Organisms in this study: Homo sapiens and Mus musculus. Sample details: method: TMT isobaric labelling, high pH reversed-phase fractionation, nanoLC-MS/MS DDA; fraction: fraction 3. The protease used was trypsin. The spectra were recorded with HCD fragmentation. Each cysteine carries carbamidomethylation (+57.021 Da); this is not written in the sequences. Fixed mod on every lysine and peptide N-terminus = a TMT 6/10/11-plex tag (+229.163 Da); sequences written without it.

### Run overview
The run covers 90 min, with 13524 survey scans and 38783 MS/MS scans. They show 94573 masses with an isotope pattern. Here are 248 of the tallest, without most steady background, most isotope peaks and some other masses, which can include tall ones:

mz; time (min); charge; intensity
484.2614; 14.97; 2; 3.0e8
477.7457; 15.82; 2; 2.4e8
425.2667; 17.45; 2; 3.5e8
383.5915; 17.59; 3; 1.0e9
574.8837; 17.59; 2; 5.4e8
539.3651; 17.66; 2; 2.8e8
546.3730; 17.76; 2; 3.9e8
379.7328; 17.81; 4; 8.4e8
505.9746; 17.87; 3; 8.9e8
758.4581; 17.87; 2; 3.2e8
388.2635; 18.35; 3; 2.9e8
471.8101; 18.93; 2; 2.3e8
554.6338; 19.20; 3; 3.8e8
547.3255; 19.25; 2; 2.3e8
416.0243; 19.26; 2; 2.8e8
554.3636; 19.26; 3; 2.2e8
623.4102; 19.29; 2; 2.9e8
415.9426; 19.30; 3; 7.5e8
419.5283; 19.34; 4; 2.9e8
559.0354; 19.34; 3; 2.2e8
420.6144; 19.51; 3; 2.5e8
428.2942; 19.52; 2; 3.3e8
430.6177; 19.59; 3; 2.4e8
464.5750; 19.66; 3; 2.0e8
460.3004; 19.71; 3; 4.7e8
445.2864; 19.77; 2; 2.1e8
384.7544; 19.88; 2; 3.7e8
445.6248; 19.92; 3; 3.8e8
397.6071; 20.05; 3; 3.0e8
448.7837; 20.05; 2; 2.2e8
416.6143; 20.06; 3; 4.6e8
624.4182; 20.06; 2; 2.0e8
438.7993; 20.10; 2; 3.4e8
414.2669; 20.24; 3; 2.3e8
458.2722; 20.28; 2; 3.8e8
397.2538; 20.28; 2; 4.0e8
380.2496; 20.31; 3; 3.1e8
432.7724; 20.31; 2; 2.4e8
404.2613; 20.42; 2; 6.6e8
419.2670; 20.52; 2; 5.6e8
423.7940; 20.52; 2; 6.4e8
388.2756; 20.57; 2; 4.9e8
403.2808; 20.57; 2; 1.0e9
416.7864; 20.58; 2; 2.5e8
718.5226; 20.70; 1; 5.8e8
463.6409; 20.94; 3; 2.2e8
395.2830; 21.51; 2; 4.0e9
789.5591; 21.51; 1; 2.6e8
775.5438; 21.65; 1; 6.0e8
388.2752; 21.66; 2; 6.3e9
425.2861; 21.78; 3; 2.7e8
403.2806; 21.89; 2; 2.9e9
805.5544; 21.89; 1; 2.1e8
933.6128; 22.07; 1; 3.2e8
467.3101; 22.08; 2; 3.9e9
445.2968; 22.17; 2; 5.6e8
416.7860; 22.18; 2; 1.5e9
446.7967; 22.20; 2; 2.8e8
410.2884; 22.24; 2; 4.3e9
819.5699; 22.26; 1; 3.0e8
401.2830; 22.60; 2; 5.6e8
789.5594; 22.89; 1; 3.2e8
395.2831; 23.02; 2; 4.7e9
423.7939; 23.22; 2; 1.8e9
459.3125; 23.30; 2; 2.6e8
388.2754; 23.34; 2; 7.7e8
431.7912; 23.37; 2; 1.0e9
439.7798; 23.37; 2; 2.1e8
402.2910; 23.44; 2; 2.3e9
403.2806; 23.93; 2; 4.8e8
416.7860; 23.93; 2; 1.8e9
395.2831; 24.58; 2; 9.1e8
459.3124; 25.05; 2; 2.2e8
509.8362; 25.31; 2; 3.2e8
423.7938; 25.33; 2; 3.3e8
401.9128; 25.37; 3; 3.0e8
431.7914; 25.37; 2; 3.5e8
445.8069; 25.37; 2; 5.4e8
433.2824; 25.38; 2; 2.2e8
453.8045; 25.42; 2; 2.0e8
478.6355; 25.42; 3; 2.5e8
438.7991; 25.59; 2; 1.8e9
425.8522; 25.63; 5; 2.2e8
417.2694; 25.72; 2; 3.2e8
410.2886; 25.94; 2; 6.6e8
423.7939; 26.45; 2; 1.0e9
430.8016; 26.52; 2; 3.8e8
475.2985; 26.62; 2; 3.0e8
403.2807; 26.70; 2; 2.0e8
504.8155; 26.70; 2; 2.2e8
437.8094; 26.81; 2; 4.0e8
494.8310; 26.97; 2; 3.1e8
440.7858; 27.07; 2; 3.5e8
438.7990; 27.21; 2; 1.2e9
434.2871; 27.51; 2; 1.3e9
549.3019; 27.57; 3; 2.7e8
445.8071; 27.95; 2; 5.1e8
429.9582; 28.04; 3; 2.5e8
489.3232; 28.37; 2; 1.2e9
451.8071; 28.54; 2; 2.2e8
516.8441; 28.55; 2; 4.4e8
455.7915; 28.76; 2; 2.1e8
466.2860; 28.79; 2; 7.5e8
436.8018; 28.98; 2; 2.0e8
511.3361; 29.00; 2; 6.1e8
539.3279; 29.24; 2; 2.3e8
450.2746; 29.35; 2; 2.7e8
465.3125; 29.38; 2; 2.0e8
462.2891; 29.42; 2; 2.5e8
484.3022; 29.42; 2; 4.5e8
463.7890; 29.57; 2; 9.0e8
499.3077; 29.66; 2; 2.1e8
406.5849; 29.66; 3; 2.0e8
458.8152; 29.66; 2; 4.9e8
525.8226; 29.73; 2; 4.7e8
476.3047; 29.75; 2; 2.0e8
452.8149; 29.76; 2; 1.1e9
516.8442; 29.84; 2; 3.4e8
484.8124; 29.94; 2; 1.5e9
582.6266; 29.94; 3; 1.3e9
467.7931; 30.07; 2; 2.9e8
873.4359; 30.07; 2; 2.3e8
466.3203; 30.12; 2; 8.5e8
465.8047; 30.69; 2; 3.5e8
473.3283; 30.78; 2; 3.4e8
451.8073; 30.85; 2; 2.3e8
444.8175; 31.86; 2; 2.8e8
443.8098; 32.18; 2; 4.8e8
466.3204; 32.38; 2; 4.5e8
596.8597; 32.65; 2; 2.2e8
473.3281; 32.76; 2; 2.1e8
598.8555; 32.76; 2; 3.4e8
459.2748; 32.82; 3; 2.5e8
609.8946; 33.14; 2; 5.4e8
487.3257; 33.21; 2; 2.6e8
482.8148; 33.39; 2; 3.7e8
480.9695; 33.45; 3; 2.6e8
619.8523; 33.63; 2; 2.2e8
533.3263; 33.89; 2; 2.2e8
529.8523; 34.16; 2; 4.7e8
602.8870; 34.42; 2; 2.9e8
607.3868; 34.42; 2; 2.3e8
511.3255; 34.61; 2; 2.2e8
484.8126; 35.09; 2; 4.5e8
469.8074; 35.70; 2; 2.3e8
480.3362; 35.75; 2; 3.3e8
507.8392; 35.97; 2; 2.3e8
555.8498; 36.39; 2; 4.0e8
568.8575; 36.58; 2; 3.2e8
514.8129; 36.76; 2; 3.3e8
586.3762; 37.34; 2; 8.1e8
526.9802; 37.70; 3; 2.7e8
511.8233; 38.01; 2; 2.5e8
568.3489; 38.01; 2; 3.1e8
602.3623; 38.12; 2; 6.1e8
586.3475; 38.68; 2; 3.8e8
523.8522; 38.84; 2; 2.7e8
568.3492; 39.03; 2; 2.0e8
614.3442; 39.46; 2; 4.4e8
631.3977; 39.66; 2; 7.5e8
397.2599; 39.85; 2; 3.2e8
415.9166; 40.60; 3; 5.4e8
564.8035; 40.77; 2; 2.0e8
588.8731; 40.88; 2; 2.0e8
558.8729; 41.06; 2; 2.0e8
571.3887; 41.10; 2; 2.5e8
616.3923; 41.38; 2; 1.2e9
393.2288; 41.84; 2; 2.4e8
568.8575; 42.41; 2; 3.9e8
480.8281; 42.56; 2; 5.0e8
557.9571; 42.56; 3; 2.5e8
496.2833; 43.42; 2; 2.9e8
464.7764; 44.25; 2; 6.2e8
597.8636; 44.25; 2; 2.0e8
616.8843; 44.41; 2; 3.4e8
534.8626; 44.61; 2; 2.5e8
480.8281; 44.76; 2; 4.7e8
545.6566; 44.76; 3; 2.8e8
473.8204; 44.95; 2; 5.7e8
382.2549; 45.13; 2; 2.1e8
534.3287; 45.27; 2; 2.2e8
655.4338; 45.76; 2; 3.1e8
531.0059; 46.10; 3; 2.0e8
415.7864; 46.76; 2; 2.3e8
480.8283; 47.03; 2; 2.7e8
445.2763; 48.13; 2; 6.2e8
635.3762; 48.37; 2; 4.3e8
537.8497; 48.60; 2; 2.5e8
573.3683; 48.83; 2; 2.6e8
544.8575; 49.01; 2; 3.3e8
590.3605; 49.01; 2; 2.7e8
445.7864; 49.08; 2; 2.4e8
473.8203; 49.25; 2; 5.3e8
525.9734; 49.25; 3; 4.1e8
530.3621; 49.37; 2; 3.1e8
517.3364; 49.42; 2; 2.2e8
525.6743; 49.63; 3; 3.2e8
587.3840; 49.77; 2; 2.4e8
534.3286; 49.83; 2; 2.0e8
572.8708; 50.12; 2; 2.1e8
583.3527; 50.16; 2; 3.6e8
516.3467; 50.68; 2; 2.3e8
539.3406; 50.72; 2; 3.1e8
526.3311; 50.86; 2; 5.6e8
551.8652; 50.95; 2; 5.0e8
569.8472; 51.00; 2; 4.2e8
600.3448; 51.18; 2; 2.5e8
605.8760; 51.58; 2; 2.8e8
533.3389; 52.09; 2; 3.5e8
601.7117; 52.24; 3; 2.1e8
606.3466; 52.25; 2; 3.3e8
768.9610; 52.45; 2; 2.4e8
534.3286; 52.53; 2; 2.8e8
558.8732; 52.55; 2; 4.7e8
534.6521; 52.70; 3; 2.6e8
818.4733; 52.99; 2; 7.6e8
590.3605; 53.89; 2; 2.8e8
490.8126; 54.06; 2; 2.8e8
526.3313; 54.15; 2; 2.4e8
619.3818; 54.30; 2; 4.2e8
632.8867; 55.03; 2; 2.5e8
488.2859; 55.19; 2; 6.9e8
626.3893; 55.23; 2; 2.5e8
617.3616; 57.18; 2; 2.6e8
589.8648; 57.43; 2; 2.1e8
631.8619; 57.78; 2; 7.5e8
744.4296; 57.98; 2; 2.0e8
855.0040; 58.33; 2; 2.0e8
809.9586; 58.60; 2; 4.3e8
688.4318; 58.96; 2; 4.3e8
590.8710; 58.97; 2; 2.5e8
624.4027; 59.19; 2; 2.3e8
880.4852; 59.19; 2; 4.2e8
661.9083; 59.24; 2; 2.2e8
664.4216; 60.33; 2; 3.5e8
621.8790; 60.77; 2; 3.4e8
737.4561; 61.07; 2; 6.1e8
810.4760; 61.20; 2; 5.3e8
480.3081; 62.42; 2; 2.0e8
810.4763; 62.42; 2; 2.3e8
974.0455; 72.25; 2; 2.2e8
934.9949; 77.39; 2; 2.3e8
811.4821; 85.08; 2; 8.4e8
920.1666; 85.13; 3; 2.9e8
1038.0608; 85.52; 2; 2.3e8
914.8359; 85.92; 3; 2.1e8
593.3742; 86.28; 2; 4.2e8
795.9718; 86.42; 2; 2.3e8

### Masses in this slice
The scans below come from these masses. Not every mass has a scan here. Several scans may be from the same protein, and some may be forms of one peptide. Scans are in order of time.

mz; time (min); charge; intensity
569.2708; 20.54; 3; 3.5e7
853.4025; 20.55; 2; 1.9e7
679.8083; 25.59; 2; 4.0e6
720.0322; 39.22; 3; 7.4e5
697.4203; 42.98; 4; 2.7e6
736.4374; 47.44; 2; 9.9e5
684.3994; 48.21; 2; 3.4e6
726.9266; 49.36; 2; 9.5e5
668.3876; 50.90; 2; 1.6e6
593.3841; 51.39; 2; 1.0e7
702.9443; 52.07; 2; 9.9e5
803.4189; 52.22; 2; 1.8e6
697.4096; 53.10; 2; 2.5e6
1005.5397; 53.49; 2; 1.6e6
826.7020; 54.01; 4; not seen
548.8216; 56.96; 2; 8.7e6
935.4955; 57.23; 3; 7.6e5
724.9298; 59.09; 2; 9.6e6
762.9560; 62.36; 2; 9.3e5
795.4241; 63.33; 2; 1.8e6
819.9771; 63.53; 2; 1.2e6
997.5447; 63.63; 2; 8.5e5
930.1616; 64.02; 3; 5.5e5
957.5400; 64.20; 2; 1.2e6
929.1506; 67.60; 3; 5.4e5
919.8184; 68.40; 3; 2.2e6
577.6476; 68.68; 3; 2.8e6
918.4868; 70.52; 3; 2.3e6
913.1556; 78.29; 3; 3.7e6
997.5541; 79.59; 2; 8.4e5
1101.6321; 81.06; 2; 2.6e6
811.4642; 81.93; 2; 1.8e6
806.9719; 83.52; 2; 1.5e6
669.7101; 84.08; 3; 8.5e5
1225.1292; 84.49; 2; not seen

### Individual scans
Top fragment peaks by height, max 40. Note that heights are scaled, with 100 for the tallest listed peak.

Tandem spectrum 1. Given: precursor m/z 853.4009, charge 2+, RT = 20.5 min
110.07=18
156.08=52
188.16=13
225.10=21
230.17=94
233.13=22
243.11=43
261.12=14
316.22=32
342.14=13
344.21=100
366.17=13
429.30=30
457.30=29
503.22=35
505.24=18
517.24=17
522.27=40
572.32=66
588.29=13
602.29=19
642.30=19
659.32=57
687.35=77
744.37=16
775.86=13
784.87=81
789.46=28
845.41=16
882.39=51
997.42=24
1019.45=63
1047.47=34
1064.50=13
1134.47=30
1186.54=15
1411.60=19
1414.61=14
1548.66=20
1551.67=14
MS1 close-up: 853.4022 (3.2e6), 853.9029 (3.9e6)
Peak annotations:
ion	m/z
imm. H	110.07
y1	156.08
y2-H2O	225.10
whole tag	230.17
internal-PY-CO	233.13
y2	243.11
internal-PY	261.12
a1	316.22
b1	344.21
a2	429.30
b2	457.30
y4	503.22
b3	572.32
b9^2+	602.29
y5-NH3	642.30
y5	659.32
b4	687.35
b5	744.37
b12^2+	775.86
b6	845.41
y9	1019.45
b8	1047.47
y10	1134.47
b9-NH3	1186.54
Peptide call: NIDDGTSDRPYSH
Probability: 99%
Source protein: Large ribosomal subunit protein eL27 (Rpl27, P61358)

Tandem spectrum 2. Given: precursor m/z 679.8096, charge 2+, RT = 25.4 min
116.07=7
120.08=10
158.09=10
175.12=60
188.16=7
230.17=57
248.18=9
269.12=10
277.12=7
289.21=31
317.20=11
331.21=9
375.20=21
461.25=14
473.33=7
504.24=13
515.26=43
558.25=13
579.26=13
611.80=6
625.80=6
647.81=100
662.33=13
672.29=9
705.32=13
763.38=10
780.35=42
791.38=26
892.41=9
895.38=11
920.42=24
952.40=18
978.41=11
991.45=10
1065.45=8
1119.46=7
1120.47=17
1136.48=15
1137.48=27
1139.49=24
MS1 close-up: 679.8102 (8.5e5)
Peak annotations:
ion	m/z
imm. F	120.08
y1-NH3	158.09
y1	175.12
whole tag	230.17
a1	289.21
b1	317.20
y3	375.20
y4	504.24
b3-CH4SO	515.26
b3	579.26
parent-CH4SO^2+	647.81
b4-CH4SO	662.33
y6	780.35
b5-CH4SO	791.38
y7	895.38
b6-CH4SO	920.42
y8-CH4SO	978.41
b7-CH4SO	991.45
Peptide call: SM[Oxidation]DFEEAER
Probability: 99%
Source protein: Thioredoxin-like protein 1 (Txnl1, Q8CDN6)

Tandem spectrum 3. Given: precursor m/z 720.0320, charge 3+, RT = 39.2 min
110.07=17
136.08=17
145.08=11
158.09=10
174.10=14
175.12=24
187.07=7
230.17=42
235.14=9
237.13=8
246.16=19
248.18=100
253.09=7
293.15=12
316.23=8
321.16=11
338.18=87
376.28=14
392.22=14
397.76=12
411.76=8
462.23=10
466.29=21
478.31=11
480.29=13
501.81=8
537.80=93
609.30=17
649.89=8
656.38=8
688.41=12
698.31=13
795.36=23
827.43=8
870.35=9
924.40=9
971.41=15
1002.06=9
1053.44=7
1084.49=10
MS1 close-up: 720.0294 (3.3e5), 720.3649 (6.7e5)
Peak annotations: no assignments
Peptide call: unidentified

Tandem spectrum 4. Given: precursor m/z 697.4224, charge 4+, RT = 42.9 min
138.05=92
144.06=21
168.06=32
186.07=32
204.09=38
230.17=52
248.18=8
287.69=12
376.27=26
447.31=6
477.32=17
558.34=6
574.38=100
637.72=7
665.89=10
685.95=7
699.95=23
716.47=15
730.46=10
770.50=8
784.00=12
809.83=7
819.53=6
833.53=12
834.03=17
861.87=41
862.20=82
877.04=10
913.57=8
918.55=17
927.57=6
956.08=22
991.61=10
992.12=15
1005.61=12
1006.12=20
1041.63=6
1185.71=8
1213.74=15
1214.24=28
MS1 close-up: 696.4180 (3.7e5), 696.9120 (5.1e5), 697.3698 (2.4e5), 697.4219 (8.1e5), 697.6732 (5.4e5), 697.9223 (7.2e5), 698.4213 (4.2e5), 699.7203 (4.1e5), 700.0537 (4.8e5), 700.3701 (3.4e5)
Peak annotations:
ion	m/z
oxonium HexNAc fragment	138.05
oxonium HexNAc fragment	144.06
oxonium HexNAc-2H2O	168.06
oxonium HexNAc-H2O	186.07
oxonium HexNAc	204.09
whole tag	230.17
y3^2+	287.69
y1	376.27
y2	477.32
y3	574.38
b12^3+	637.72
b6^2+	699.95
b2	716.47
y5	730.46
b8^2+	784.00
b9^2+	833.53
b9^2+ isotope	834.03
Y0^3+	861.87
Y0^3+ isotope	862.20
b10^2+	877.04
y7	918.55
b11^2+	927.57
b12^2+	956.08
b13^2+	1005.61
b13^2+ isotope	1006.12
b5	1041.63
y10	1185.71
Peptide call: EKPVEKPAVSTGVPTK + O-linked sugar of composition HexNAc1 (+203.079 Da) (site open)
Probability: 90%
Source protein: Isoform 2 of Regulation of nuclear pre-mRNA domain-containing protein 2 (Rprd2, Q6NXI6-2) (or a close relative)

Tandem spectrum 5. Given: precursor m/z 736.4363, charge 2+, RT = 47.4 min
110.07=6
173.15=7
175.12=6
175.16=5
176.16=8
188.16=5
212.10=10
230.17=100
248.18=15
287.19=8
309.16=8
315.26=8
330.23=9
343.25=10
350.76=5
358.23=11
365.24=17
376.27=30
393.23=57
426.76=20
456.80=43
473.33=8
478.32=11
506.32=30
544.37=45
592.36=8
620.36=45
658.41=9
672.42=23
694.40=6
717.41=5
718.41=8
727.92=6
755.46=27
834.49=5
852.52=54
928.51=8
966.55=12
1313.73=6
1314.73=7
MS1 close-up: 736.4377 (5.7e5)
Peak annotations:
ion	m/z
internal-NP	212.10
whole tag	230.17
internal-NPP	309.16
a1	365.24
y1	376.27
b1	393.23
y6^2+	426.76
a2	478.32
b2	506.32
y3	544.37
a3	592.36
b3	620.36
y4	658.41
b4	717.41
y5	755.46
y6	852.52
b6	928.51
y7	966.55
Peptide call: YINPPNPAK
Probability: 99%
Source protein: mRNA export factor (Rae1, Q8C570)

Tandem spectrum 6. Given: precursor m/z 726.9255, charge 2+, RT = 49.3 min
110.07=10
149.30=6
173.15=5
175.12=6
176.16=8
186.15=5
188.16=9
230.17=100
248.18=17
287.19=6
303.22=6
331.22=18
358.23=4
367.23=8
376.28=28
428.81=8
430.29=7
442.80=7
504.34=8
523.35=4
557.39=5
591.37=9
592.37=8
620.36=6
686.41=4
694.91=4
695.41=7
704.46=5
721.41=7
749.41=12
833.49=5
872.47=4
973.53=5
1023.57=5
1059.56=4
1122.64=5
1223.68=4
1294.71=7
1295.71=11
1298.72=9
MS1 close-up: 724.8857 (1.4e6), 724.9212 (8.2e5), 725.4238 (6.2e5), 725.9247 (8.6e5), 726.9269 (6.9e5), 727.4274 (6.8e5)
Peak annotations:
ion	m/z
whole tag	230.17
a1	303.22
b1	331.22
y1	376.28
b2	430.29
y2	504.34
y3	591.37
a3	592.37
b3	620.36
y4	704.46
a4	721.41
b4	749.41
y5	833.49
y6	1023.57
b7-H2O	1059.56
y7	1122.64
Peptide call: TVW[Trp->Kynurenin]EISQK
Probability: 90%
Source protein: Ribonucleoside-diphosphate reductase large subunit (Rrm1, P07742)

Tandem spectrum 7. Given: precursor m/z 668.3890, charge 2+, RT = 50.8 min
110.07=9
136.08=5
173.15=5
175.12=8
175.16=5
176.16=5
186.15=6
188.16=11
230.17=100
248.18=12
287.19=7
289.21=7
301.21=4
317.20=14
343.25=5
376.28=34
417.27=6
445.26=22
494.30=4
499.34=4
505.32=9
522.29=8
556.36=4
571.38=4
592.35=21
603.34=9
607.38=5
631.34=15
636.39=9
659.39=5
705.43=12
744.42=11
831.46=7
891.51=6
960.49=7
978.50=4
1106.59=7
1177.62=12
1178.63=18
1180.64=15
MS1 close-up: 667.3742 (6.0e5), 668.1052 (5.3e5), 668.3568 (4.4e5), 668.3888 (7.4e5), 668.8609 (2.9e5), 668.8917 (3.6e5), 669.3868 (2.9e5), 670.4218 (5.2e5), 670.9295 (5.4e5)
Peak annotations:
ion	m/z
whole tag	230.17
a1	289.21
b1	317.20
y1	376.28
a2	417.27
b2	445.26
y2	505.32
y3	592.35
a3	603.34
b3	631.34
y4	705.43
b4	744.42
b5	831.46
y5	891.51
b6	960.49
Peptide call: SQWLSEK
Probability: 99%
Source protein: Glutathione S-transferase Mu 2 (Gstm2, P15626) (or a close relative)

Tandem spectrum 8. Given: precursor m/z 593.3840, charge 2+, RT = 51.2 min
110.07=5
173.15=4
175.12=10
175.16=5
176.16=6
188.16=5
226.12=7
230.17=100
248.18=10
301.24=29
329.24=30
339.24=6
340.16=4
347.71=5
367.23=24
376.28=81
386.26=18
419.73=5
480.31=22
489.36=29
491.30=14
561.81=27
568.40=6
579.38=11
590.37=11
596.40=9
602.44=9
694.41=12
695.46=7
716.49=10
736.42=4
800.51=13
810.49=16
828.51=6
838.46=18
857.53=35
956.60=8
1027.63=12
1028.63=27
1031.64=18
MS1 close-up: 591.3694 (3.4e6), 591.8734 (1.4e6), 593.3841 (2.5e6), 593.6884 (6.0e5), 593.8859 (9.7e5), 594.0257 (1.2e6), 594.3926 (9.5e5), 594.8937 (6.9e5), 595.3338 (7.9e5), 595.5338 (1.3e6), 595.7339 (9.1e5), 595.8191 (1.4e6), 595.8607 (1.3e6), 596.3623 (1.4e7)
Peak annotations:
ion	m/z
whole tag	230.17
a1	301.24
b1	329.24
y1	376.28
b2	386.26
y2	491.30
a4	568.40
y3	590.37
b4	596.40
b5	695.46
y5	800.51
b6	810.49
y6	857.53
Peptide call: VGPLVDK
Probability: 95%
Source protein: Teneurin-2 (Tenm2, Q9WTS5)

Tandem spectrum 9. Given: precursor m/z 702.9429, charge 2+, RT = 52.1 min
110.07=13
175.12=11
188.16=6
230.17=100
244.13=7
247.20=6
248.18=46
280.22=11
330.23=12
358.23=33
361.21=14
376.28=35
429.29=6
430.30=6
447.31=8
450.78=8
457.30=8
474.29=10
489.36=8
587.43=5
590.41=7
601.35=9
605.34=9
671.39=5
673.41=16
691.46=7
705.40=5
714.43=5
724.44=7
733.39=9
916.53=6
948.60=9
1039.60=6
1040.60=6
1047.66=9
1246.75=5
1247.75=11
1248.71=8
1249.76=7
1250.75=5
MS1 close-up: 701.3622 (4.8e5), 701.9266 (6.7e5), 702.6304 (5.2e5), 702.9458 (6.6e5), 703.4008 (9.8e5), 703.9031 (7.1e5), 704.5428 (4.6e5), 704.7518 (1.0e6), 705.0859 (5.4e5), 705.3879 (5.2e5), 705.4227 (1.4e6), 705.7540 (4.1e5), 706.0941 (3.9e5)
Peak annotations:
ion	m/z
whole tag	230.17
internal-VGS	244.13
a1	330.23
b1	358.23
y1	376.28
b2	457.30
y2	489.36
y3	590.41
b4	601.35
y4	691.46
b5	714.43
b7	916.53
y7	948.60
y8	1047.66
Peptide call: QVGSLTTIK
Probability: 99%
Source protein: Zinc finger protein 1 (Zfp1, P08042)

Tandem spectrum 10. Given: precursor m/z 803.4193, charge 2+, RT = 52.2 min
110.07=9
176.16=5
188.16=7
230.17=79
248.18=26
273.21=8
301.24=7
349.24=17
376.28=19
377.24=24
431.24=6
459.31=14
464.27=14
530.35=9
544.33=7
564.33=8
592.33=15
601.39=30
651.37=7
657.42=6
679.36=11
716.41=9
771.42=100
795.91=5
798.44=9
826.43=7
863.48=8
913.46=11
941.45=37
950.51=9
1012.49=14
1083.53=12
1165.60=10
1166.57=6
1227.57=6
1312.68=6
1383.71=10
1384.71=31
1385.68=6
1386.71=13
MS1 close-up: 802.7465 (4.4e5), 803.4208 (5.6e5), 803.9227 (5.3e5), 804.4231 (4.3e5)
Peak annotations:
ion	m/z
whole tag	230.17
a1	349.24
y1	376.28
b1	377.24
y2-CH4SO	459.31
b2	464.27
y3-CH4SO	530.35
a3	564.33
b3	592.33
y4-CH4SO	601.39
a4	651.37
b4	679.36
y5-CH4SO	716.41
parent-CH4SO^2+	771.42
a5	798.44
b5	826.43
y6-CH4SO	863.48
a6	913.46
b6	941.45
y7-CH4SO	950.51
b7	1012.49
b8	1083.53
y9-CH4SO	1165.60
b9-CH4SO	1166.57
Peptide call: FSQSFDAAM[Oxidation]K
Probability: 99%
Source protein: Ubiquitin carboxyl-terminal hydrolase isozyme L5 (Uchl5, Q9WUP7)

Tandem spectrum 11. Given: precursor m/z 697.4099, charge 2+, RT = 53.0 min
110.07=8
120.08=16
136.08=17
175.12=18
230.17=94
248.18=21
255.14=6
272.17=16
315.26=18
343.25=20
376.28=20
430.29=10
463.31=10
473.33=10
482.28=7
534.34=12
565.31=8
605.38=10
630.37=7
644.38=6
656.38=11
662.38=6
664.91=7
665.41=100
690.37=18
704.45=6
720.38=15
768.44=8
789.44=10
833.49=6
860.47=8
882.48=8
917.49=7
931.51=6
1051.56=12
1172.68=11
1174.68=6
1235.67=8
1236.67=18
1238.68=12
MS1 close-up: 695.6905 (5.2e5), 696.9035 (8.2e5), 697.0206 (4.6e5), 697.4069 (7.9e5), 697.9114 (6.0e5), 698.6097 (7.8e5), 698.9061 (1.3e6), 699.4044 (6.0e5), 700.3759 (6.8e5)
Peak annotations:
ion	m/z
whole tag	230.17
a1	315.26
b1	343.25
y1	376.28
b2	430.29
y2	463.31
y3	534.34
y4	605.38
a4	662.38
b4	690.37
y5	704.45
b5	789.44
y6	833.49
b6	860.47
b7	931.51
y8	1051.56
Peptide call: ISMEVAASK
Probability: 99%
Source protein: 1-acyl-sn-glycerol-3-phosphate acyltransferase gamma (Agpat3, Q9D517)

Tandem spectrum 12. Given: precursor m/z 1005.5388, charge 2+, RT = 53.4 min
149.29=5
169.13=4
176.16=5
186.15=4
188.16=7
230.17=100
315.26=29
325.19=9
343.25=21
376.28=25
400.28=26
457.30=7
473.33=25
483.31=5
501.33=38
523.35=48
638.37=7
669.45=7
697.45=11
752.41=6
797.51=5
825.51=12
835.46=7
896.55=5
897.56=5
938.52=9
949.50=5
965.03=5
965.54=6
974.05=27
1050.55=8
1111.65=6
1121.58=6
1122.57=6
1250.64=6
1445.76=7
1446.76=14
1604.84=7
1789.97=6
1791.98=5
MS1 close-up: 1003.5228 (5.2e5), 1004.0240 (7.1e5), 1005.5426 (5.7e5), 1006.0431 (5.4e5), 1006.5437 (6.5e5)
Peak annotations:
ion	m/z
whole tag	230.17
a1	315.26
internal-PVQ	325.19
b1	343.25
y1	376.28
b2	400.28
a3	473.33
b3-H2O	483.31
b3	501.33
y2	523.35
y3	638.37
a5	669.45
b5	697.45
y4	752.41
a6	797.51
b6	825.51
y5-CH4SO	835.46
b7	896.55
b7 isotope	897.56
y6-CH4SO	949.50
y7-CH4SO	1050.55
y8-CH4SO	1121.58
y11-CH4SO	1445.76
Peptide call: IGTPVQATNM[Oxidation]NDFK
Probability: 99%
Source protein: Thioredoxin-like protein 1 (Txnl1, Q8CDN6)

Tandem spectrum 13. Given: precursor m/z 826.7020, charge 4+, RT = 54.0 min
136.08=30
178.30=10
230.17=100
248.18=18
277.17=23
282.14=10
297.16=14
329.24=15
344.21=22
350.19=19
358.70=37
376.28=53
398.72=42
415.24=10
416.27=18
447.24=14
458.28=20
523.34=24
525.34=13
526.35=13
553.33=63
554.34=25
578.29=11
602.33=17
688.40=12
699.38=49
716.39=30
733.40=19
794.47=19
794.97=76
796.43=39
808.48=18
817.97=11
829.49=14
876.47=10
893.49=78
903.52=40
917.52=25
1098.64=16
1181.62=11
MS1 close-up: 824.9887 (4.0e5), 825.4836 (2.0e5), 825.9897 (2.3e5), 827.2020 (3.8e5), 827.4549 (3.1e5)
Peak annotations:
ion	m/z
imm. Y	136.08
whole tag	230.17
b3^2+	277.17
internal-PPS	282.14
internal-PAQ	297.16
b1	329.24
y7^2+	350.19
b4^2+	358.70
y8^2+	398.72
b2	416.27
y9^2+	447.24
a3	525.34
b3	553.33
internal-PPSPAQ	578.29
y6	602.33
a4	688.40
y7	699.38
b4	716.39
y8	796.43
b5	829.49
y9-NH3	876.47
y9	893.49
b15^2+	917.52
y24^2+	1181.62
Peptide call: VSHYIINSSGPRPPVPPSPAQPPPGVSPSR
Probability: 90%
Source protein: Adapter molecule crk (Crk, Q64010)

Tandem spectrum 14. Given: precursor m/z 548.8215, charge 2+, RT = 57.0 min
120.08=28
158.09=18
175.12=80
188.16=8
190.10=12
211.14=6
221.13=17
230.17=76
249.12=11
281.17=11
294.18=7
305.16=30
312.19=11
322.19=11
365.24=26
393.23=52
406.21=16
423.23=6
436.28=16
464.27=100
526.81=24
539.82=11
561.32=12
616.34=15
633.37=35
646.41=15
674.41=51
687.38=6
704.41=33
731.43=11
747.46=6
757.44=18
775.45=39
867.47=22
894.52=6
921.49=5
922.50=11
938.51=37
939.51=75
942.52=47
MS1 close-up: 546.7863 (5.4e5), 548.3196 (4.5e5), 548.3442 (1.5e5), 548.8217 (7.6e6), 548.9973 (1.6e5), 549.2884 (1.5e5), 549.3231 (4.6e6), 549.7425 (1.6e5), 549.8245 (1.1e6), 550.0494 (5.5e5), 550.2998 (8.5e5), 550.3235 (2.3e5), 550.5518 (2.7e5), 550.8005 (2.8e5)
Peak annotations:
ion	m/z
imm. F	120.08
y1-NH3	158.09
y1	175.12
internal-PL	211.14
internal-TF-CO	221.13
whole tag	230.17
internal-TF	249.12
internal-PLT-H2O	294.18
y2-NH3	305.16
internal-PLT	312.19
y2	322.19
a1	365.24
b1	393.23
y3-NH3	406.21
y3	423.23
a2	436.28
b2	464.27
parent-H2O^2+	539.82
b3	561.32
y5-NH3	616.34
y5	633.37
a4	646.41
b4	674.41
y6-NH3	687.38
y6	704.41
a5	747.46
b5-H2O	757.44
b5	775.45
Peptide call: YAPLTFR
Probability: 99%
Source protein: Vesicle transport through interaction with t-SNAREs homolog 1B (Vti1b, O88384)

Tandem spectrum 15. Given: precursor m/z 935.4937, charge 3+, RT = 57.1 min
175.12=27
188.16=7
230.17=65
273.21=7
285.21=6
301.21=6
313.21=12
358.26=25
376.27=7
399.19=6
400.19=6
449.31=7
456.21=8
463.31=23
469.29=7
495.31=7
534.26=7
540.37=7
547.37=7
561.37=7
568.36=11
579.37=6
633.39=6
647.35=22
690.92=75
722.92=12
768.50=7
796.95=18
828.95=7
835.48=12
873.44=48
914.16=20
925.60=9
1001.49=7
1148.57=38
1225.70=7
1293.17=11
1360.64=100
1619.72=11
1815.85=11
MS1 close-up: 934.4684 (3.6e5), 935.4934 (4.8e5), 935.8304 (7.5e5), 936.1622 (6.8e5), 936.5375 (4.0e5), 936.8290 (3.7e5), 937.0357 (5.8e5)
Peak annotations:
ion	m/z
y1	175.12
whole tag	230.17
internal-PVGSD	456.21
b3-CH4SO	469.29
b5^2+	495.31
y6	534.26
b4-CH4SO	568.36
y7	647.35
b10^2+	722.92
b12^2+	828.95
y9	873.44
parent-CH4SO^3+	914.16
y10	1001.49
y11	1148.57
y13	1360.64
y16	1619.72
y18	1815.85
Peptide call: M[Oxidation]VGVKPVGSDPDFQPELSGAGSR
Probability: 90%
Source protein: Thioredoxin-like protein 1 (Txnl1, Q8CDN6)

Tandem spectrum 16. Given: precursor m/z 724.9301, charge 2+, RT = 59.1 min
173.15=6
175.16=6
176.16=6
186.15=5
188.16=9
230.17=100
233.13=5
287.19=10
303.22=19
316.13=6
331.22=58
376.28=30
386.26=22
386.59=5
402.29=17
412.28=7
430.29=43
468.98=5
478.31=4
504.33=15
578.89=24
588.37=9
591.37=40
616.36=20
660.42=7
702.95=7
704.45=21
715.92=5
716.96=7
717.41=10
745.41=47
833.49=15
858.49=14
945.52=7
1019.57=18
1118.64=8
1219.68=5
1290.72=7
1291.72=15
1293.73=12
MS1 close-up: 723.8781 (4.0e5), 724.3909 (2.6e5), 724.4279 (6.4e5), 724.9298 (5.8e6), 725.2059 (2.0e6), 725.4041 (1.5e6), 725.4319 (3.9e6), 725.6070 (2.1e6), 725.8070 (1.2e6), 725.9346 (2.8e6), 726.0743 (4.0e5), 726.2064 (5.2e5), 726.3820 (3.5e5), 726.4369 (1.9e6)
Against scan 6, this peptide measures about 3.99 Da lighter. Recurring here: scan 6's b1, b2, y1, y2, y3, y4 and y5. Shifted by that mass: that scan's b3 to 616.36, b4 to 745.41, y6 to 1019.57, y7 to 1118.64.
Peak annotations:
ion	m/z
whole tag	230.17
a1	303.22
internal-WE	316.13
b1	331.22
y1	376.28
a2	402.29
b2-H2O	412.28
b2	430.29
y2	504.33
a3	588.37
y3	591.37
b3	616.36
y4	704.45
parent-H2O^2+	715.92
a4	717.41
b4	745.41
y5	833.49
b5	858.49
b6	945.52
y6	1019.57
y7	1118.64
Peptide call: TVWEISQK
Probability: 99%
Source protein: Ribonucleoside-diphosphate reductase large subunit (Rrm1, P07742)

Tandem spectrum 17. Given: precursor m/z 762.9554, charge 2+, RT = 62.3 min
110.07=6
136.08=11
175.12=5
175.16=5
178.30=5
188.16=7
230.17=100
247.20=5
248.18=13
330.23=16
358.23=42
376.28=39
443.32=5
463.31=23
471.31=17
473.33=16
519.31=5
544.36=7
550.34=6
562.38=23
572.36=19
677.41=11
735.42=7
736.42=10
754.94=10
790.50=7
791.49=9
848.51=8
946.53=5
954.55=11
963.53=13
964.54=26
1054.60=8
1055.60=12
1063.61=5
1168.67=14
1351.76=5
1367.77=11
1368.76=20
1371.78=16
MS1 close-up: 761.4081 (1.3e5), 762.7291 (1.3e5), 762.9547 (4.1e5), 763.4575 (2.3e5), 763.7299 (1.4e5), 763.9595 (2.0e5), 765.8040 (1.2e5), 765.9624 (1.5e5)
Peak annotations:
ion	m/z
imm. Y	136.08
whole tag	230.17
a1	330.23
b1	358.23
y1	376.28
a2	443.32
y2	463.31
b2	471.31
a3	544.36
y3	562.38
b3	572.36
y4	677.41
b4	735.42
b5	848.51
b6	963.53
y7	1054.60
Peptide call: QLTYLDVSK
Probability: 99%
Source protein: Erbin (Erbin, Q80TH2)

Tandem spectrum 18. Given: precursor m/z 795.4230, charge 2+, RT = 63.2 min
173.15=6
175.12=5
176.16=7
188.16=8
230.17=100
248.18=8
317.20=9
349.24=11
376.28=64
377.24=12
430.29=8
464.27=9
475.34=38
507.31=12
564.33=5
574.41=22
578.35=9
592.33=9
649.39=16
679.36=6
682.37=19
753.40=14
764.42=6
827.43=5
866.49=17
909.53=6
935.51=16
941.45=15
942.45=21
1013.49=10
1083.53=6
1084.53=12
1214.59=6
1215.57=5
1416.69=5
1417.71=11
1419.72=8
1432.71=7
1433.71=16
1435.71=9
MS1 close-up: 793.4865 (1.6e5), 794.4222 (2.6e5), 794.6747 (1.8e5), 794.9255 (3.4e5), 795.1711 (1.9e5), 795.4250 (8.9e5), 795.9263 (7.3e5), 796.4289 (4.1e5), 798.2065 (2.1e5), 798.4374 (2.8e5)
Against scan 10, this peptide measures about 15.99 Da lighter. Shared peaks include that scan's b1, b2, b3, b4, b6, b8 and y1.
Peak annotations:
ion	m/z
whole tag	230.17
a1	349.24
y1	376.28
b1	377.24
b2	464.27
y2	507.31
a3	564.33
y3	578.35
b3	592.33
y4	649.39
b4	679.36
y5	764.42
b6	941.45
b8	1083.53
Peptide call: FSQSFDAAMK
Probability: 99%
Source protein: Ubiquitin carboxyl-terminal hydrolase isozyme L5 (Uchl5, Q9WUP7)

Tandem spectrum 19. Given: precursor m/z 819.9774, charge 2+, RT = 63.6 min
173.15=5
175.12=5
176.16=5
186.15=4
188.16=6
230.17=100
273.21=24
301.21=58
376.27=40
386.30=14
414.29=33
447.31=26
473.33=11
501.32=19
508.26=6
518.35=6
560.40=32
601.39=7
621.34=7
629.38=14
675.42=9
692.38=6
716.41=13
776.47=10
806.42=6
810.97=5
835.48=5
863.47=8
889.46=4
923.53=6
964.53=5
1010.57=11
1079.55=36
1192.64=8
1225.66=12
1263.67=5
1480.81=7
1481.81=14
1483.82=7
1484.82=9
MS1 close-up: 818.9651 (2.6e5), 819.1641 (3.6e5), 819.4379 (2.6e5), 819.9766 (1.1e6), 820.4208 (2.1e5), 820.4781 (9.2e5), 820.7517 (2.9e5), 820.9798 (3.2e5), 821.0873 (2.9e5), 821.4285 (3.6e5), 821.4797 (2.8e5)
Peak annotations:
ion	m/z
whole tag	230.17
a1	273.21
b1	301.21
y1	376.27
a2	386.30
b2	414.29
y2	447.31
a3	473.33
b3	501.32
y3	560.40
a4	601.39
b4	629.38
y4	675.42
b5	716.41
y5	776.47
parent-H2O^2+	810.97
a6	835.48
b6	863.47
y6	923.53
b7	964.53
y7	1010.57
b8	1079.55
b9	1192.64
y9	1225.66
b10	1263.67
Peptide call: AISQSFTDIAK
Probability: 99%
Source protein: Phospholipid phosphatase 3 (Plpp3, Q99JY8)

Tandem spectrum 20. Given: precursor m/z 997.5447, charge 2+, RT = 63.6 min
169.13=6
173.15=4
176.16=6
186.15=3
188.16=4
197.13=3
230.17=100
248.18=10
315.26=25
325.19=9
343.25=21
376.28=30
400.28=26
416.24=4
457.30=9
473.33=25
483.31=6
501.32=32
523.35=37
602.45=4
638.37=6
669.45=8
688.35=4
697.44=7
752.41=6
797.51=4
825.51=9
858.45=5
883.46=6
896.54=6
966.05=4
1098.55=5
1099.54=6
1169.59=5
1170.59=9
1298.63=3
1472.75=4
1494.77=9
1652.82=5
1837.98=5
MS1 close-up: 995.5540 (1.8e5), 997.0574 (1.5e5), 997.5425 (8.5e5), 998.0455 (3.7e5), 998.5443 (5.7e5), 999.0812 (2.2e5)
Compared with scan 12, this peptide measures about 15.99 Da lighter. Recurring here: scan 12's b3, b5, b6, b7, y1, y2, y3 and y4.
Peak annotations:
ion	m/z
internal-PV-CO	169.13
internal-PV	197.13
whole tag	230.17
a1	315.26
internal-PVQ	325.19
b1	343.25
y1	376.28
b2	400.28
a3	473.33
b3-H2O	483.31
b3	501.32
y2	523.35
y3	638.37
a5	669.45
b5	697.44
y4	752.41
a6	797.51
b6	825.51
y5	883.46
b7	896.54
y7	1098.55
y8	1169.59
Peptide call: IGTPVQATNMNDFK
Probability: 99%
Source protein: Thioredoxin-like protein 1 (Txnl1, Q8CDN6)

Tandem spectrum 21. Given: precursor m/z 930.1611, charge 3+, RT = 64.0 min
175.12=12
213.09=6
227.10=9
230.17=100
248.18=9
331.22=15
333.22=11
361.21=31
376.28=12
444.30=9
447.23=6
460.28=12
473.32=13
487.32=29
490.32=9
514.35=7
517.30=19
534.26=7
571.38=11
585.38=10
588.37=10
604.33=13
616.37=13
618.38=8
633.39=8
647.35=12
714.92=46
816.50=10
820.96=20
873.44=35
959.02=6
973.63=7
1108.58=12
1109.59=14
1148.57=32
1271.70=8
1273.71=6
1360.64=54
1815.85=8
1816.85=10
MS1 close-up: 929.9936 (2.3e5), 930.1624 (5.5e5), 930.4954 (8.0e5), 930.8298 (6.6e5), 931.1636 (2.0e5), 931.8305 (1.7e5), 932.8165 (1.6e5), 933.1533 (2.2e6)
Relative to scan 15, the neutral mass is about 16.00 Da lighter. The peaks in common include that scan's y1, y6, y7, y9, y11, y13 and y18. Moved by the same mass, divided by the ion's charge: scan 15's b5^2+ to 487.32, b10^2+ to 714.92, b12^2+ to 820.96.
Peak annotations:
ion	m/z
y1	175.12
internal-DP	213.09
internal-PE	227.10
whole tag	230.17
a1	333.22
b1	361.21
y5	447.23
b2	460.28
b5^2+	487.32
internal-GVK	514.35
b3	517.30
y6	534.26
b7^2+	585.38
a4	588.37
b4	616.37
y7	647.35
b10^2+	714.92
b12^2+	820.96
y9	873.44
b5	973.63
y11	1148.57
y13	1360.64
y18	1815.85
y18 isotope	1816.85
Peptide call: MVGVKPVGSDPDFQPELSGAGSR
Probability: 99%
Source protein: Thioredoxin-like protein 1 (Txnl1, Q8CDN6)

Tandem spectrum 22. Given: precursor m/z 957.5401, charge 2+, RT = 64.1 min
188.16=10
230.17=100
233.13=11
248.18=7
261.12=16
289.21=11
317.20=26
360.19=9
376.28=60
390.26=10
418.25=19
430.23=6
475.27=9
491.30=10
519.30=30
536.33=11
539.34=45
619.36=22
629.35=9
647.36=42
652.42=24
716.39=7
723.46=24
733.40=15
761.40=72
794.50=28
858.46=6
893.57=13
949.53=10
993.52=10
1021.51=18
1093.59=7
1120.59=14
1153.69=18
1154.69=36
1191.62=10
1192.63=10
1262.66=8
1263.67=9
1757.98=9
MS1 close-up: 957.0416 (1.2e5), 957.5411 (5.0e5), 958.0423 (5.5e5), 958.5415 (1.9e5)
Peak annotations:
ion	m/z
whole tag	230.17
internal-PY-CO	233.13
internal-PY	261.12
a1	289.21
b1	317.20
internal-PYV	360.19
y1	376.28
a2	390.26
b2	418.25
a3	491.30
b3	519.30
y2	539.34
a4	619.36
b4-H2O	629.35
b4	647.36
y3	652.42
y4	723.46
a5	733.40
b5	761.40
y5	794.50
b6	858.46
y6	893.57
a7	993.52
b7	1021.51
b8	1120.59
y8	1153.69
b9	1191.62
b9 isotope	1192.63
b10	1262.66
b10 isotope	1263.67
Peptide call: STTQNPYVAALYK
Probability: 99%
Source protein: Phospholipid phosphatase 3 (Plpp3, Q99JY8)

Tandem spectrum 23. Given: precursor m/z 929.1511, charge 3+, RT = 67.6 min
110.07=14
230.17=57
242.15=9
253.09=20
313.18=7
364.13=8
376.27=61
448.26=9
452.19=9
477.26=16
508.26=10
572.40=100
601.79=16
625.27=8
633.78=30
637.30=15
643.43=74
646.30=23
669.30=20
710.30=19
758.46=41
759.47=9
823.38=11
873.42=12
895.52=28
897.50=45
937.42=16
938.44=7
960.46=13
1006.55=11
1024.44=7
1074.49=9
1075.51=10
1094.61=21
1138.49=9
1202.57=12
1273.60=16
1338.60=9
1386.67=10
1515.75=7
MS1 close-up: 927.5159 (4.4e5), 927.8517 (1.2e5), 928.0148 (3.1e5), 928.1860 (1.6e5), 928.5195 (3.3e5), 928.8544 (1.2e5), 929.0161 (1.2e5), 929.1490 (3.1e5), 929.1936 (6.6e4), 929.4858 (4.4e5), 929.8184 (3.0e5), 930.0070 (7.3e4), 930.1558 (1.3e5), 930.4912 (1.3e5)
Peak annotations:
ion	m/z
imm. H	110.07
whole tag	230.17
internal-IQ	242.15
internal-HD	253.09
internal-QAI	313.18
y1	376.27
y6^2+	448.26
internal-AQHD	452.19
y3	572.40
y4	643.43
b3-CH4SO	646.30
b3	710.30
y5	758.46
b4	823.38
b5-CH4SO	873.42
y6	895.52
b5	937.42
b6-CH4SO	960.46
y7-NH3	1006.55
b6	1024.44
y8	1094.61
b7	1138.49
b8-CH4SO	1202.57
b9-CH4SO	1273.60
Peptide call: M[Oxidation]W[Dioxidation]DLNSNQAIQIAQHDAPVK
Probability: 90%
Source protein: mRNA export factor (Rae1, Q8C570)

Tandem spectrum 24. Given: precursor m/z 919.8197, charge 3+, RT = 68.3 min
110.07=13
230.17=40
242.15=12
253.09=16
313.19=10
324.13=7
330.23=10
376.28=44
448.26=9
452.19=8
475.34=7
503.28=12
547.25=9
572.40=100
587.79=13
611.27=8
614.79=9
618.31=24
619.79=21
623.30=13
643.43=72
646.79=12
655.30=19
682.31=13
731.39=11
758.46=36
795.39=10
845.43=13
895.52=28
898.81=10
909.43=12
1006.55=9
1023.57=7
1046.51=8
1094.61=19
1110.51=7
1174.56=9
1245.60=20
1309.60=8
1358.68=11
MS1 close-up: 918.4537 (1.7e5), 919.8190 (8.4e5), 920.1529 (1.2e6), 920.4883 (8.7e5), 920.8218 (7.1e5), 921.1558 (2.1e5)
Relative to scan 23, the neutral mass is about 27.99 Da lighter. Shared peaks include that scan's y1, y3, y4, y5, y6, y6^2+ and y8. Shifted by that mass: that scan's b3 to 682.31, b4 to 795.39, b5 to 909.43, b7 to 1110.51.
Peak annotations:
ion	m/z
imm. H	110.07
whole tag	230.17
internal-IQ	242.15
internal-HD	253.09
internal-QAI	313.19
internal-HDA	324.13
y1	376.28
y6^2+	448.26
internal-AQHD	452.19
y2	475.34
y7-H2O^2+	503.28
y3	572.40
b3-CH4SO	618.31
y4	643.43
b3	682.31
b4-CH4SO	731.39
y5	758.46
b4	795.39
b5-CH4SO	845.43
y6	895.52
b5	909.43
y7-NH3	1006.55
y7	1023.57
b7-CH4SO	1046.51
y8	1094.61
b7	1110.51
b8-CH4SO	1174.56
b9-CH4SO	1245.60
b9	1309.60
b10-CH4SO	1358.68
Peptide call: M[Oxidation]W[Trp->Kynurenin]DLNSNQAIQIAQHDAPVK
Probability: 90%
Source protein: mRNA export factor (Rae1, Q8C570)

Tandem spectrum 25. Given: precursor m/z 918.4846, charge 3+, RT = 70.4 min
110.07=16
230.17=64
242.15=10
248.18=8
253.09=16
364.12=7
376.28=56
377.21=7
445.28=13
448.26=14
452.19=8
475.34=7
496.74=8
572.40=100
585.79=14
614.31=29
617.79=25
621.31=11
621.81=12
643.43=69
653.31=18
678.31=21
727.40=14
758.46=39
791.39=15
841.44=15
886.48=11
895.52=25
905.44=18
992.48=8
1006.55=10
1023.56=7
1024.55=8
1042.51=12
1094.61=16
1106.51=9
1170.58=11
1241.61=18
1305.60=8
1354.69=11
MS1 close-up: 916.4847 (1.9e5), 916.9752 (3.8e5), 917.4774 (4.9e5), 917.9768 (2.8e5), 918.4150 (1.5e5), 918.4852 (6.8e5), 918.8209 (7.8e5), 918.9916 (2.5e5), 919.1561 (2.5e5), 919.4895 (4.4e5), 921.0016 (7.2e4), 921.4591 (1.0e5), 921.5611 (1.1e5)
Against scan 24, the neutral mass is about 4.01 Da lighter. Shared peaks include that scan's y1, y2, y3, y4, y5, y6, y6^2+ and y8. Shifted by that mass: that scan's b3 to 678.31, b4 to 791.39, b5 to 905.44, b7 to 1106.51, b9 to 1305.60.
Peak annotations:
ion	m/z
imm. H	110.07
whole tag	230.17
internal-IQ	242.15
internal-HD	253.09
y1	376.28
b1	377.21
y6^2+	448.26
internal-AQHD	452.19
y2	475.34
y3	572.40
b3-CH4SO	614.31
y4	643.43
b3	678.31
b4-CH4SO	727.40
y5	758.46
b4	791.39
b5-CH4SO	841.44
y6	895.52
b5	905.44
y7-NH3	1006.55
b7-CH4SO	1042.51
y8	1094.61
b7	1106.51
b8-CH4SO	1170.58
b9-CH4SO	1241.61
b9	1305.60
b10-CH4SO	1354.69
Peptide call: M[Oxidation]WDLNSNQAIQIAQHDAPVK
Probability: 99%
Source protein: mRNA export factor (Rae1, Q8C570)

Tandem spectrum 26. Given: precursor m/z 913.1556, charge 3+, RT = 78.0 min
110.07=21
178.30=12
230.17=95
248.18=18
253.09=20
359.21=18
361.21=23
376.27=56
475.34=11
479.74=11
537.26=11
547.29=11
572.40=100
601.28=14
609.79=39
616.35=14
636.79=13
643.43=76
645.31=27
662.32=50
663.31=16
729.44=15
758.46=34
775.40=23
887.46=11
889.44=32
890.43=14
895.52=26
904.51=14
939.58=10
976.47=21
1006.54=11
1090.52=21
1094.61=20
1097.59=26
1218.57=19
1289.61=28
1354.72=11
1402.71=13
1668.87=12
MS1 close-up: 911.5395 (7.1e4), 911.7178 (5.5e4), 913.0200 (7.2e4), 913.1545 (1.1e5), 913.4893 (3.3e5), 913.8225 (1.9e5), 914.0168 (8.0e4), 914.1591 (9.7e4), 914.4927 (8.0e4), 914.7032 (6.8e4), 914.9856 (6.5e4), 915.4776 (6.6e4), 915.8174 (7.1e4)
Against scan 25, the neutral mass is about 15.99 Da lighter. Shared peaks include scan 25's y1, y2, y3, y4, y5, y6 and y8. Moved by the same mass: that scan's b1 to 361.21, b3 to 662.32, b4 to 775.40, b5 to 889.44, b7 to 1090.52.
Peak annotations:
ion	m/z
imm. H	110.07
whole tag	230.17
internal-HD	253.09
b1	361.21
y1	376.27
y2	475.34
b2	547.29
y3	572.40
y4	643.43
b3	662.32
y5	758.46
b4	775.40
b5	889.44
y6	895.52
b6	976.47
b7	1090.52
y8	1094.61
b8	1218.57
b9	1289.61
Peptide call: MWDLNSNQAIQIAQHDAPVK
Probability: 99%
Source protein: mRNA export factor (Rae1, Q8C570)

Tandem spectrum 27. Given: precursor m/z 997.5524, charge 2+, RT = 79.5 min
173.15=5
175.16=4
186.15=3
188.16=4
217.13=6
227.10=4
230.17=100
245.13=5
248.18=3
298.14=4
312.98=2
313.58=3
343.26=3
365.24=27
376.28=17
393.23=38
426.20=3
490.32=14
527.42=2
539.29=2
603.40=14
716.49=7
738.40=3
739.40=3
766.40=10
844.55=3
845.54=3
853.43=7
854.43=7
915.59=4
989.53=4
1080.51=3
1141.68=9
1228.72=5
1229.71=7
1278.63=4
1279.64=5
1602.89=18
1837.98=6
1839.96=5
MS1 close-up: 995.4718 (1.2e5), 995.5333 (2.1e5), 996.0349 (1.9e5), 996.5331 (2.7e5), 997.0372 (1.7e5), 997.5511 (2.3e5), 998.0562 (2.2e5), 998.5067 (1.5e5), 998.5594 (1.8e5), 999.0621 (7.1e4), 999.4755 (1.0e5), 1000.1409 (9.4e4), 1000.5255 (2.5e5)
Peak annotations:
ion	m/z
internal-PE	227.10
whole tag	230.17
internal-PEA	298.14
a1	365.24
y1	376.28
b1	393.23
internal-PEAQ	426.20
y2	490.32
internal-PEAQL	539.29
y3	603.40
y4	716.49
a4	738.40
b4	766.40
y5	844.55
b5	853.43
y6	915.59
y8	1141.68
y9	1228.72
y9 isotope	1229.71
b9	1278.63
Peptide call: YPFESPEAQLLNK
Probability: 99%
Source protein: Ribonucleoside-diphosphate reductase large subunit (Rrm1, P07742)

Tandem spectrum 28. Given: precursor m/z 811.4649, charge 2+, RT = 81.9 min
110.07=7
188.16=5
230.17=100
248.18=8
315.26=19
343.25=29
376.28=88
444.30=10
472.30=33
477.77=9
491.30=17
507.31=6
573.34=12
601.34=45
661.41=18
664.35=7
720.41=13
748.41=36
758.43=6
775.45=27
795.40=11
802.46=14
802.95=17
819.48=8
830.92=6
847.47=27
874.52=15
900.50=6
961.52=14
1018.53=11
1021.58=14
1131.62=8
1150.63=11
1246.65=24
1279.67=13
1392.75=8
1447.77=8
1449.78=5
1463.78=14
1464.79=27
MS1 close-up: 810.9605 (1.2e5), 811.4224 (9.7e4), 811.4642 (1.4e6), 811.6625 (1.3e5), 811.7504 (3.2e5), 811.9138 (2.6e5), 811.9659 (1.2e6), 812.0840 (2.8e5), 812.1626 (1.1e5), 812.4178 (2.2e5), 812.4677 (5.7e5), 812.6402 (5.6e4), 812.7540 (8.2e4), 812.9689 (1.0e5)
Peak annotations:
ion	m/z
whole tag	230.17
a1	315.26
b1	343.25
y1	376.28
a2	444.30
b2	472.30
y2	491.30
a3	573.34
b3	601.34
y4	661.41
a4	720.41
b4	748.41
y5-NH3	758.43
y5	775.45
parent-H2O^2+	802.46
parent-NH3^2+	802.95
a5	819.48
b5	847.47
y6	874.52
b6	961.52
b7	1018.53
y7	1021.58
b8	1131.62
y8	1150.63
b9	1246.65
y9	1279.67
Peptide call: LEEFVNGLDK
Probability: 99%
Source protein: Isoform 2 of Regulation of nuclear pre-mRNA domain-containing protein 2 (Rprd2, Q6NXI6-2) (or a close relative)

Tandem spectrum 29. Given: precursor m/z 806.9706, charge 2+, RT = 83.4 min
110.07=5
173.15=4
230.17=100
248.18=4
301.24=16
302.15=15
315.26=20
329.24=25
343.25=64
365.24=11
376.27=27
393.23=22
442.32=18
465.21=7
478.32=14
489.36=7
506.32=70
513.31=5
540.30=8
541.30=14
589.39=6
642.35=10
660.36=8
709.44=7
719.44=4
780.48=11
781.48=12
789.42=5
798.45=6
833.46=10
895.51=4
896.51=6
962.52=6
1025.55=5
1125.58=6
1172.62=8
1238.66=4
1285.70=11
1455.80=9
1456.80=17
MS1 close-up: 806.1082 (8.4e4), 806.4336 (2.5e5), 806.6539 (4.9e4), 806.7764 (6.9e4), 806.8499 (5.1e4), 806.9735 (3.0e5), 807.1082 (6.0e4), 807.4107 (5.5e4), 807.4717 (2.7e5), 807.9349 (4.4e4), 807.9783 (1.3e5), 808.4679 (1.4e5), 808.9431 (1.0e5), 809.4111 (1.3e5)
Peak annotations:
ion	m/z
whole tag	230.17
a1	301.24
b1	329.24
y1	376.27
b2	442.32
y2	489.36
b3	589.39
y4	709.44
y5	780.48
parent-NH3^2+	798.45
b5	833.46
y6	895.51
Peptide call: VLFEDAGYLK
Probability: 99%
Source protein: N-acetylglucosamine-1-phosphotransferase subunit gamma (Gnptg, Q6S5C2)

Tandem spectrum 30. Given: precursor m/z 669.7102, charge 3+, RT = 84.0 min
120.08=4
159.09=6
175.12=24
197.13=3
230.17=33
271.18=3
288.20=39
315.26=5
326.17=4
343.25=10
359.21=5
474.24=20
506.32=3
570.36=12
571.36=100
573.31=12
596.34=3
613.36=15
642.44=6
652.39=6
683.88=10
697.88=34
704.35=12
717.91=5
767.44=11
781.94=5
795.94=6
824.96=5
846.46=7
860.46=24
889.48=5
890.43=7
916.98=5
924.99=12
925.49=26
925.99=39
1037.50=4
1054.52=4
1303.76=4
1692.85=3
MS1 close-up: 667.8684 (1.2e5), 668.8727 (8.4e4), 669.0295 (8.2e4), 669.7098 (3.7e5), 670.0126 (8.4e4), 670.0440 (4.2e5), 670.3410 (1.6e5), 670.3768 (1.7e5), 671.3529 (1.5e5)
Peak annotations:
ion	m/z
imm. F	120.08
imm. W	159.09
y1	175.12
internal-PV	197.13
whole tag	230.17
y2-NH3	271.18
y2	288.20
internal-PVE	326.17
b1	359.21
b2	474.24
b3	573.31
y5-NH3	596.34
y5	613.36
y8^2+	652.39
b7^2+	697.88
b4	704.35
y9^2+	717.91
y10^2+	767.44
b9^2+	795.94
y11^2+	824.96
b10^2+	860.46
b6	1037.50
y8	1303.76
Peptide call: EDVMWFKPVELR
Probability: 99%
Source protein: Pre-rRNA-processing protein TSR1 homolog (Tsr1, Q5SWD9)

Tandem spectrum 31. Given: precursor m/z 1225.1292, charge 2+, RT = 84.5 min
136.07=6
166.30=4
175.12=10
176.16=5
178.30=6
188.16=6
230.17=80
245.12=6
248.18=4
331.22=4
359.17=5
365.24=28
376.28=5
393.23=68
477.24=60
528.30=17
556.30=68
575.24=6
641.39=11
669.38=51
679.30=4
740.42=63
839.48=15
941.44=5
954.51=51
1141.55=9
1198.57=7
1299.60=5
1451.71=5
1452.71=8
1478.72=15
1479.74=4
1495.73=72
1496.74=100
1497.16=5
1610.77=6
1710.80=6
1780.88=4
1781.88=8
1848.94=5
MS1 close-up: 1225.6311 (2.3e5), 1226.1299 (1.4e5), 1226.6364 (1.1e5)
Peak annotations:
ion	m/z
imm. Y	136.07
y1	175.12
whole tag	230.17
y2-NH3	245.12
y3-NH3	359.17
a1	365.24
b1	393.23
y4	477.24
a2	528.30
b2	556.30
y5-NH3	575.24
a3	641.39
b3	669.38
y6	679.30
b4	740.42
b5	839.48
y8	941.44
b6	954.51
y10	1141.55
y11	1198.57
y12	1299.60
y14-NH3	1478.72
y14	1495.73
y14 isotope	1496.74
y15	1610.77
y17	1780.88
y17 isotope	1781.88
Peptide call: YYLAVDPVTGSLYVSDTNSR
Probability: 99%
Source protein: Teneurin-2 (Tenm2, Q9WTS5)

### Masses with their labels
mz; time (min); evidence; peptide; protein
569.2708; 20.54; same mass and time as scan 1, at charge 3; NIDDGTSDRPYSH; Rpl27
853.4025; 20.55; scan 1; NIDDGTSDRPYSH; Rpl27
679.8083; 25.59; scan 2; SM[Oxidation]DFEEAER; Txnl1
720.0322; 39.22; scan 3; unknown; -
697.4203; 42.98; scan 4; EKPVEKPAVSTGVPTK + O-linked sugar of composition HexNAc1 (+203.079 Da) (site open); Rprd2 (or a close relative)
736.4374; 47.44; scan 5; YINPPNPAK; Rae1
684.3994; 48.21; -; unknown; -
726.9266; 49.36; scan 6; TVW[Trp->Kynurenin]EISQK; Rrm1
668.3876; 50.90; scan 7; SQWLSEK; Gstm2 (or a close relative)
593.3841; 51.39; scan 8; VGPLVDK; Tenm2
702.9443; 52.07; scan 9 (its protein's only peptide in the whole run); QVGSLTTIK; Zfp1 (rests on one peptide)
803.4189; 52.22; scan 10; FSQSFDAAM[Oxidation]K; Uchl5
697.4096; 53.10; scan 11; ISMEVAASK; Agpat3
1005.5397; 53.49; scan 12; IGTPVQATNM[Oxidation]NDFK; Txnl1
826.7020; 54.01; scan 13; VSHYIINSSGPRPPVPPSPAQPPPGVSPSR; Crk
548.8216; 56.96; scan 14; YAPLTFR; Vti1b
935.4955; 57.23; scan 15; M[Oxidation]VGVKPVGSDPDFQPELSGAGSR; Txnl1
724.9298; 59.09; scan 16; TVWEISQK; Rrm1
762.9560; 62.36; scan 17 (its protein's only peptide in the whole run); QLTYLDVSK; Erbin (rests on one peptide)
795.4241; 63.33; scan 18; FSQSFDAAMK; Uchl5
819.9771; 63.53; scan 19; AISQSFTDIAK; Plpp3
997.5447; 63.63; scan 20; IGTPVQATNMNDFK; Txnl1
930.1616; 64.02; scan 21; MVGVKPVGSDPDFQPELSGAGSR; Txnl1
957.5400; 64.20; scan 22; STTQNPYVAALYK; Plpp3
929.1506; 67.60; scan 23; M[Oxidation]W[Dioxidation]DLNSNQAIQIAQHDAPVK; Rae1
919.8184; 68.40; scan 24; M[Oxidation]W[Trp->Kynurenin]DLNSNQAIQIAQHDAPVK; Rae1
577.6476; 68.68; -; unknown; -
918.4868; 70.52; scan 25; M[Oxidation]WDLNSNQAIQIAQHDAPVK; Rae1
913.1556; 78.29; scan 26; MWDLNSNQAIQIAQHDAPVK; Rae1
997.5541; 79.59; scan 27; YPFESPEAQLLNK; Rrm1
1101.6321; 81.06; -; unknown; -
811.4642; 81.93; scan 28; LEEFVNGLDK; Rprd2 (or a close relative)
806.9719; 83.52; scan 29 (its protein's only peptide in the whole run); VLFEDAGYLK; Gnptg (rests on one peptide)
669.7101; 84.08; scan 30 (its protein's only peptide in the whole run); EDVMWFKPVELR; Tsr1 (rests on one peptide)
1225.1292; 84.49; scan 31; YYLAVDPVTGSLYVSDTNSR; Tenm2

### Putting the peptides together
- Scans 2, 12, 15, 20 and 21: 3 peptides of Thioredoxin-like protein 1 (Txnl1, Q8CDN6). These scans cover residues 1-23, 203-211 and 266-279 of its 289 residues.
- Scans 4 and 28: 2 peptides of Isoform 2 of Regulation of nuclear pre-mRNA domain-containing protein 2 (Rprd2, Q6NXI6-2). These scans cover residues 224-233 and 364-379 of its 1425 residues. Each could also come from a close relative.
- Scans 5, 23, 24, 25 and 26: 2 peptides of mRNA export factor (Rae1, Q8C570). These scans cover residues 112-131 and 244-252 of its 368 residues.
- Scans 6, 16 and 27: 2 peptides of Ribonucleoside-diphosphate reductase large subunit (Rrm1, P07742). These scans cover residues 517-529 and 682-689 of its 792 residues.
- Scans 8 and 31: 2 peptides of Teneurin-2 (Tenm2, Q9WTS5). These scans cover residues 1279-1298 and 2058-2064 of its 2764 residues.
- Scans 19 and 22: 2 peptides of Phospholipid phosphatase 3 (Plpp3, Q99JY8). These scans cover residues 117-129 and 139-149 of its 312 residues.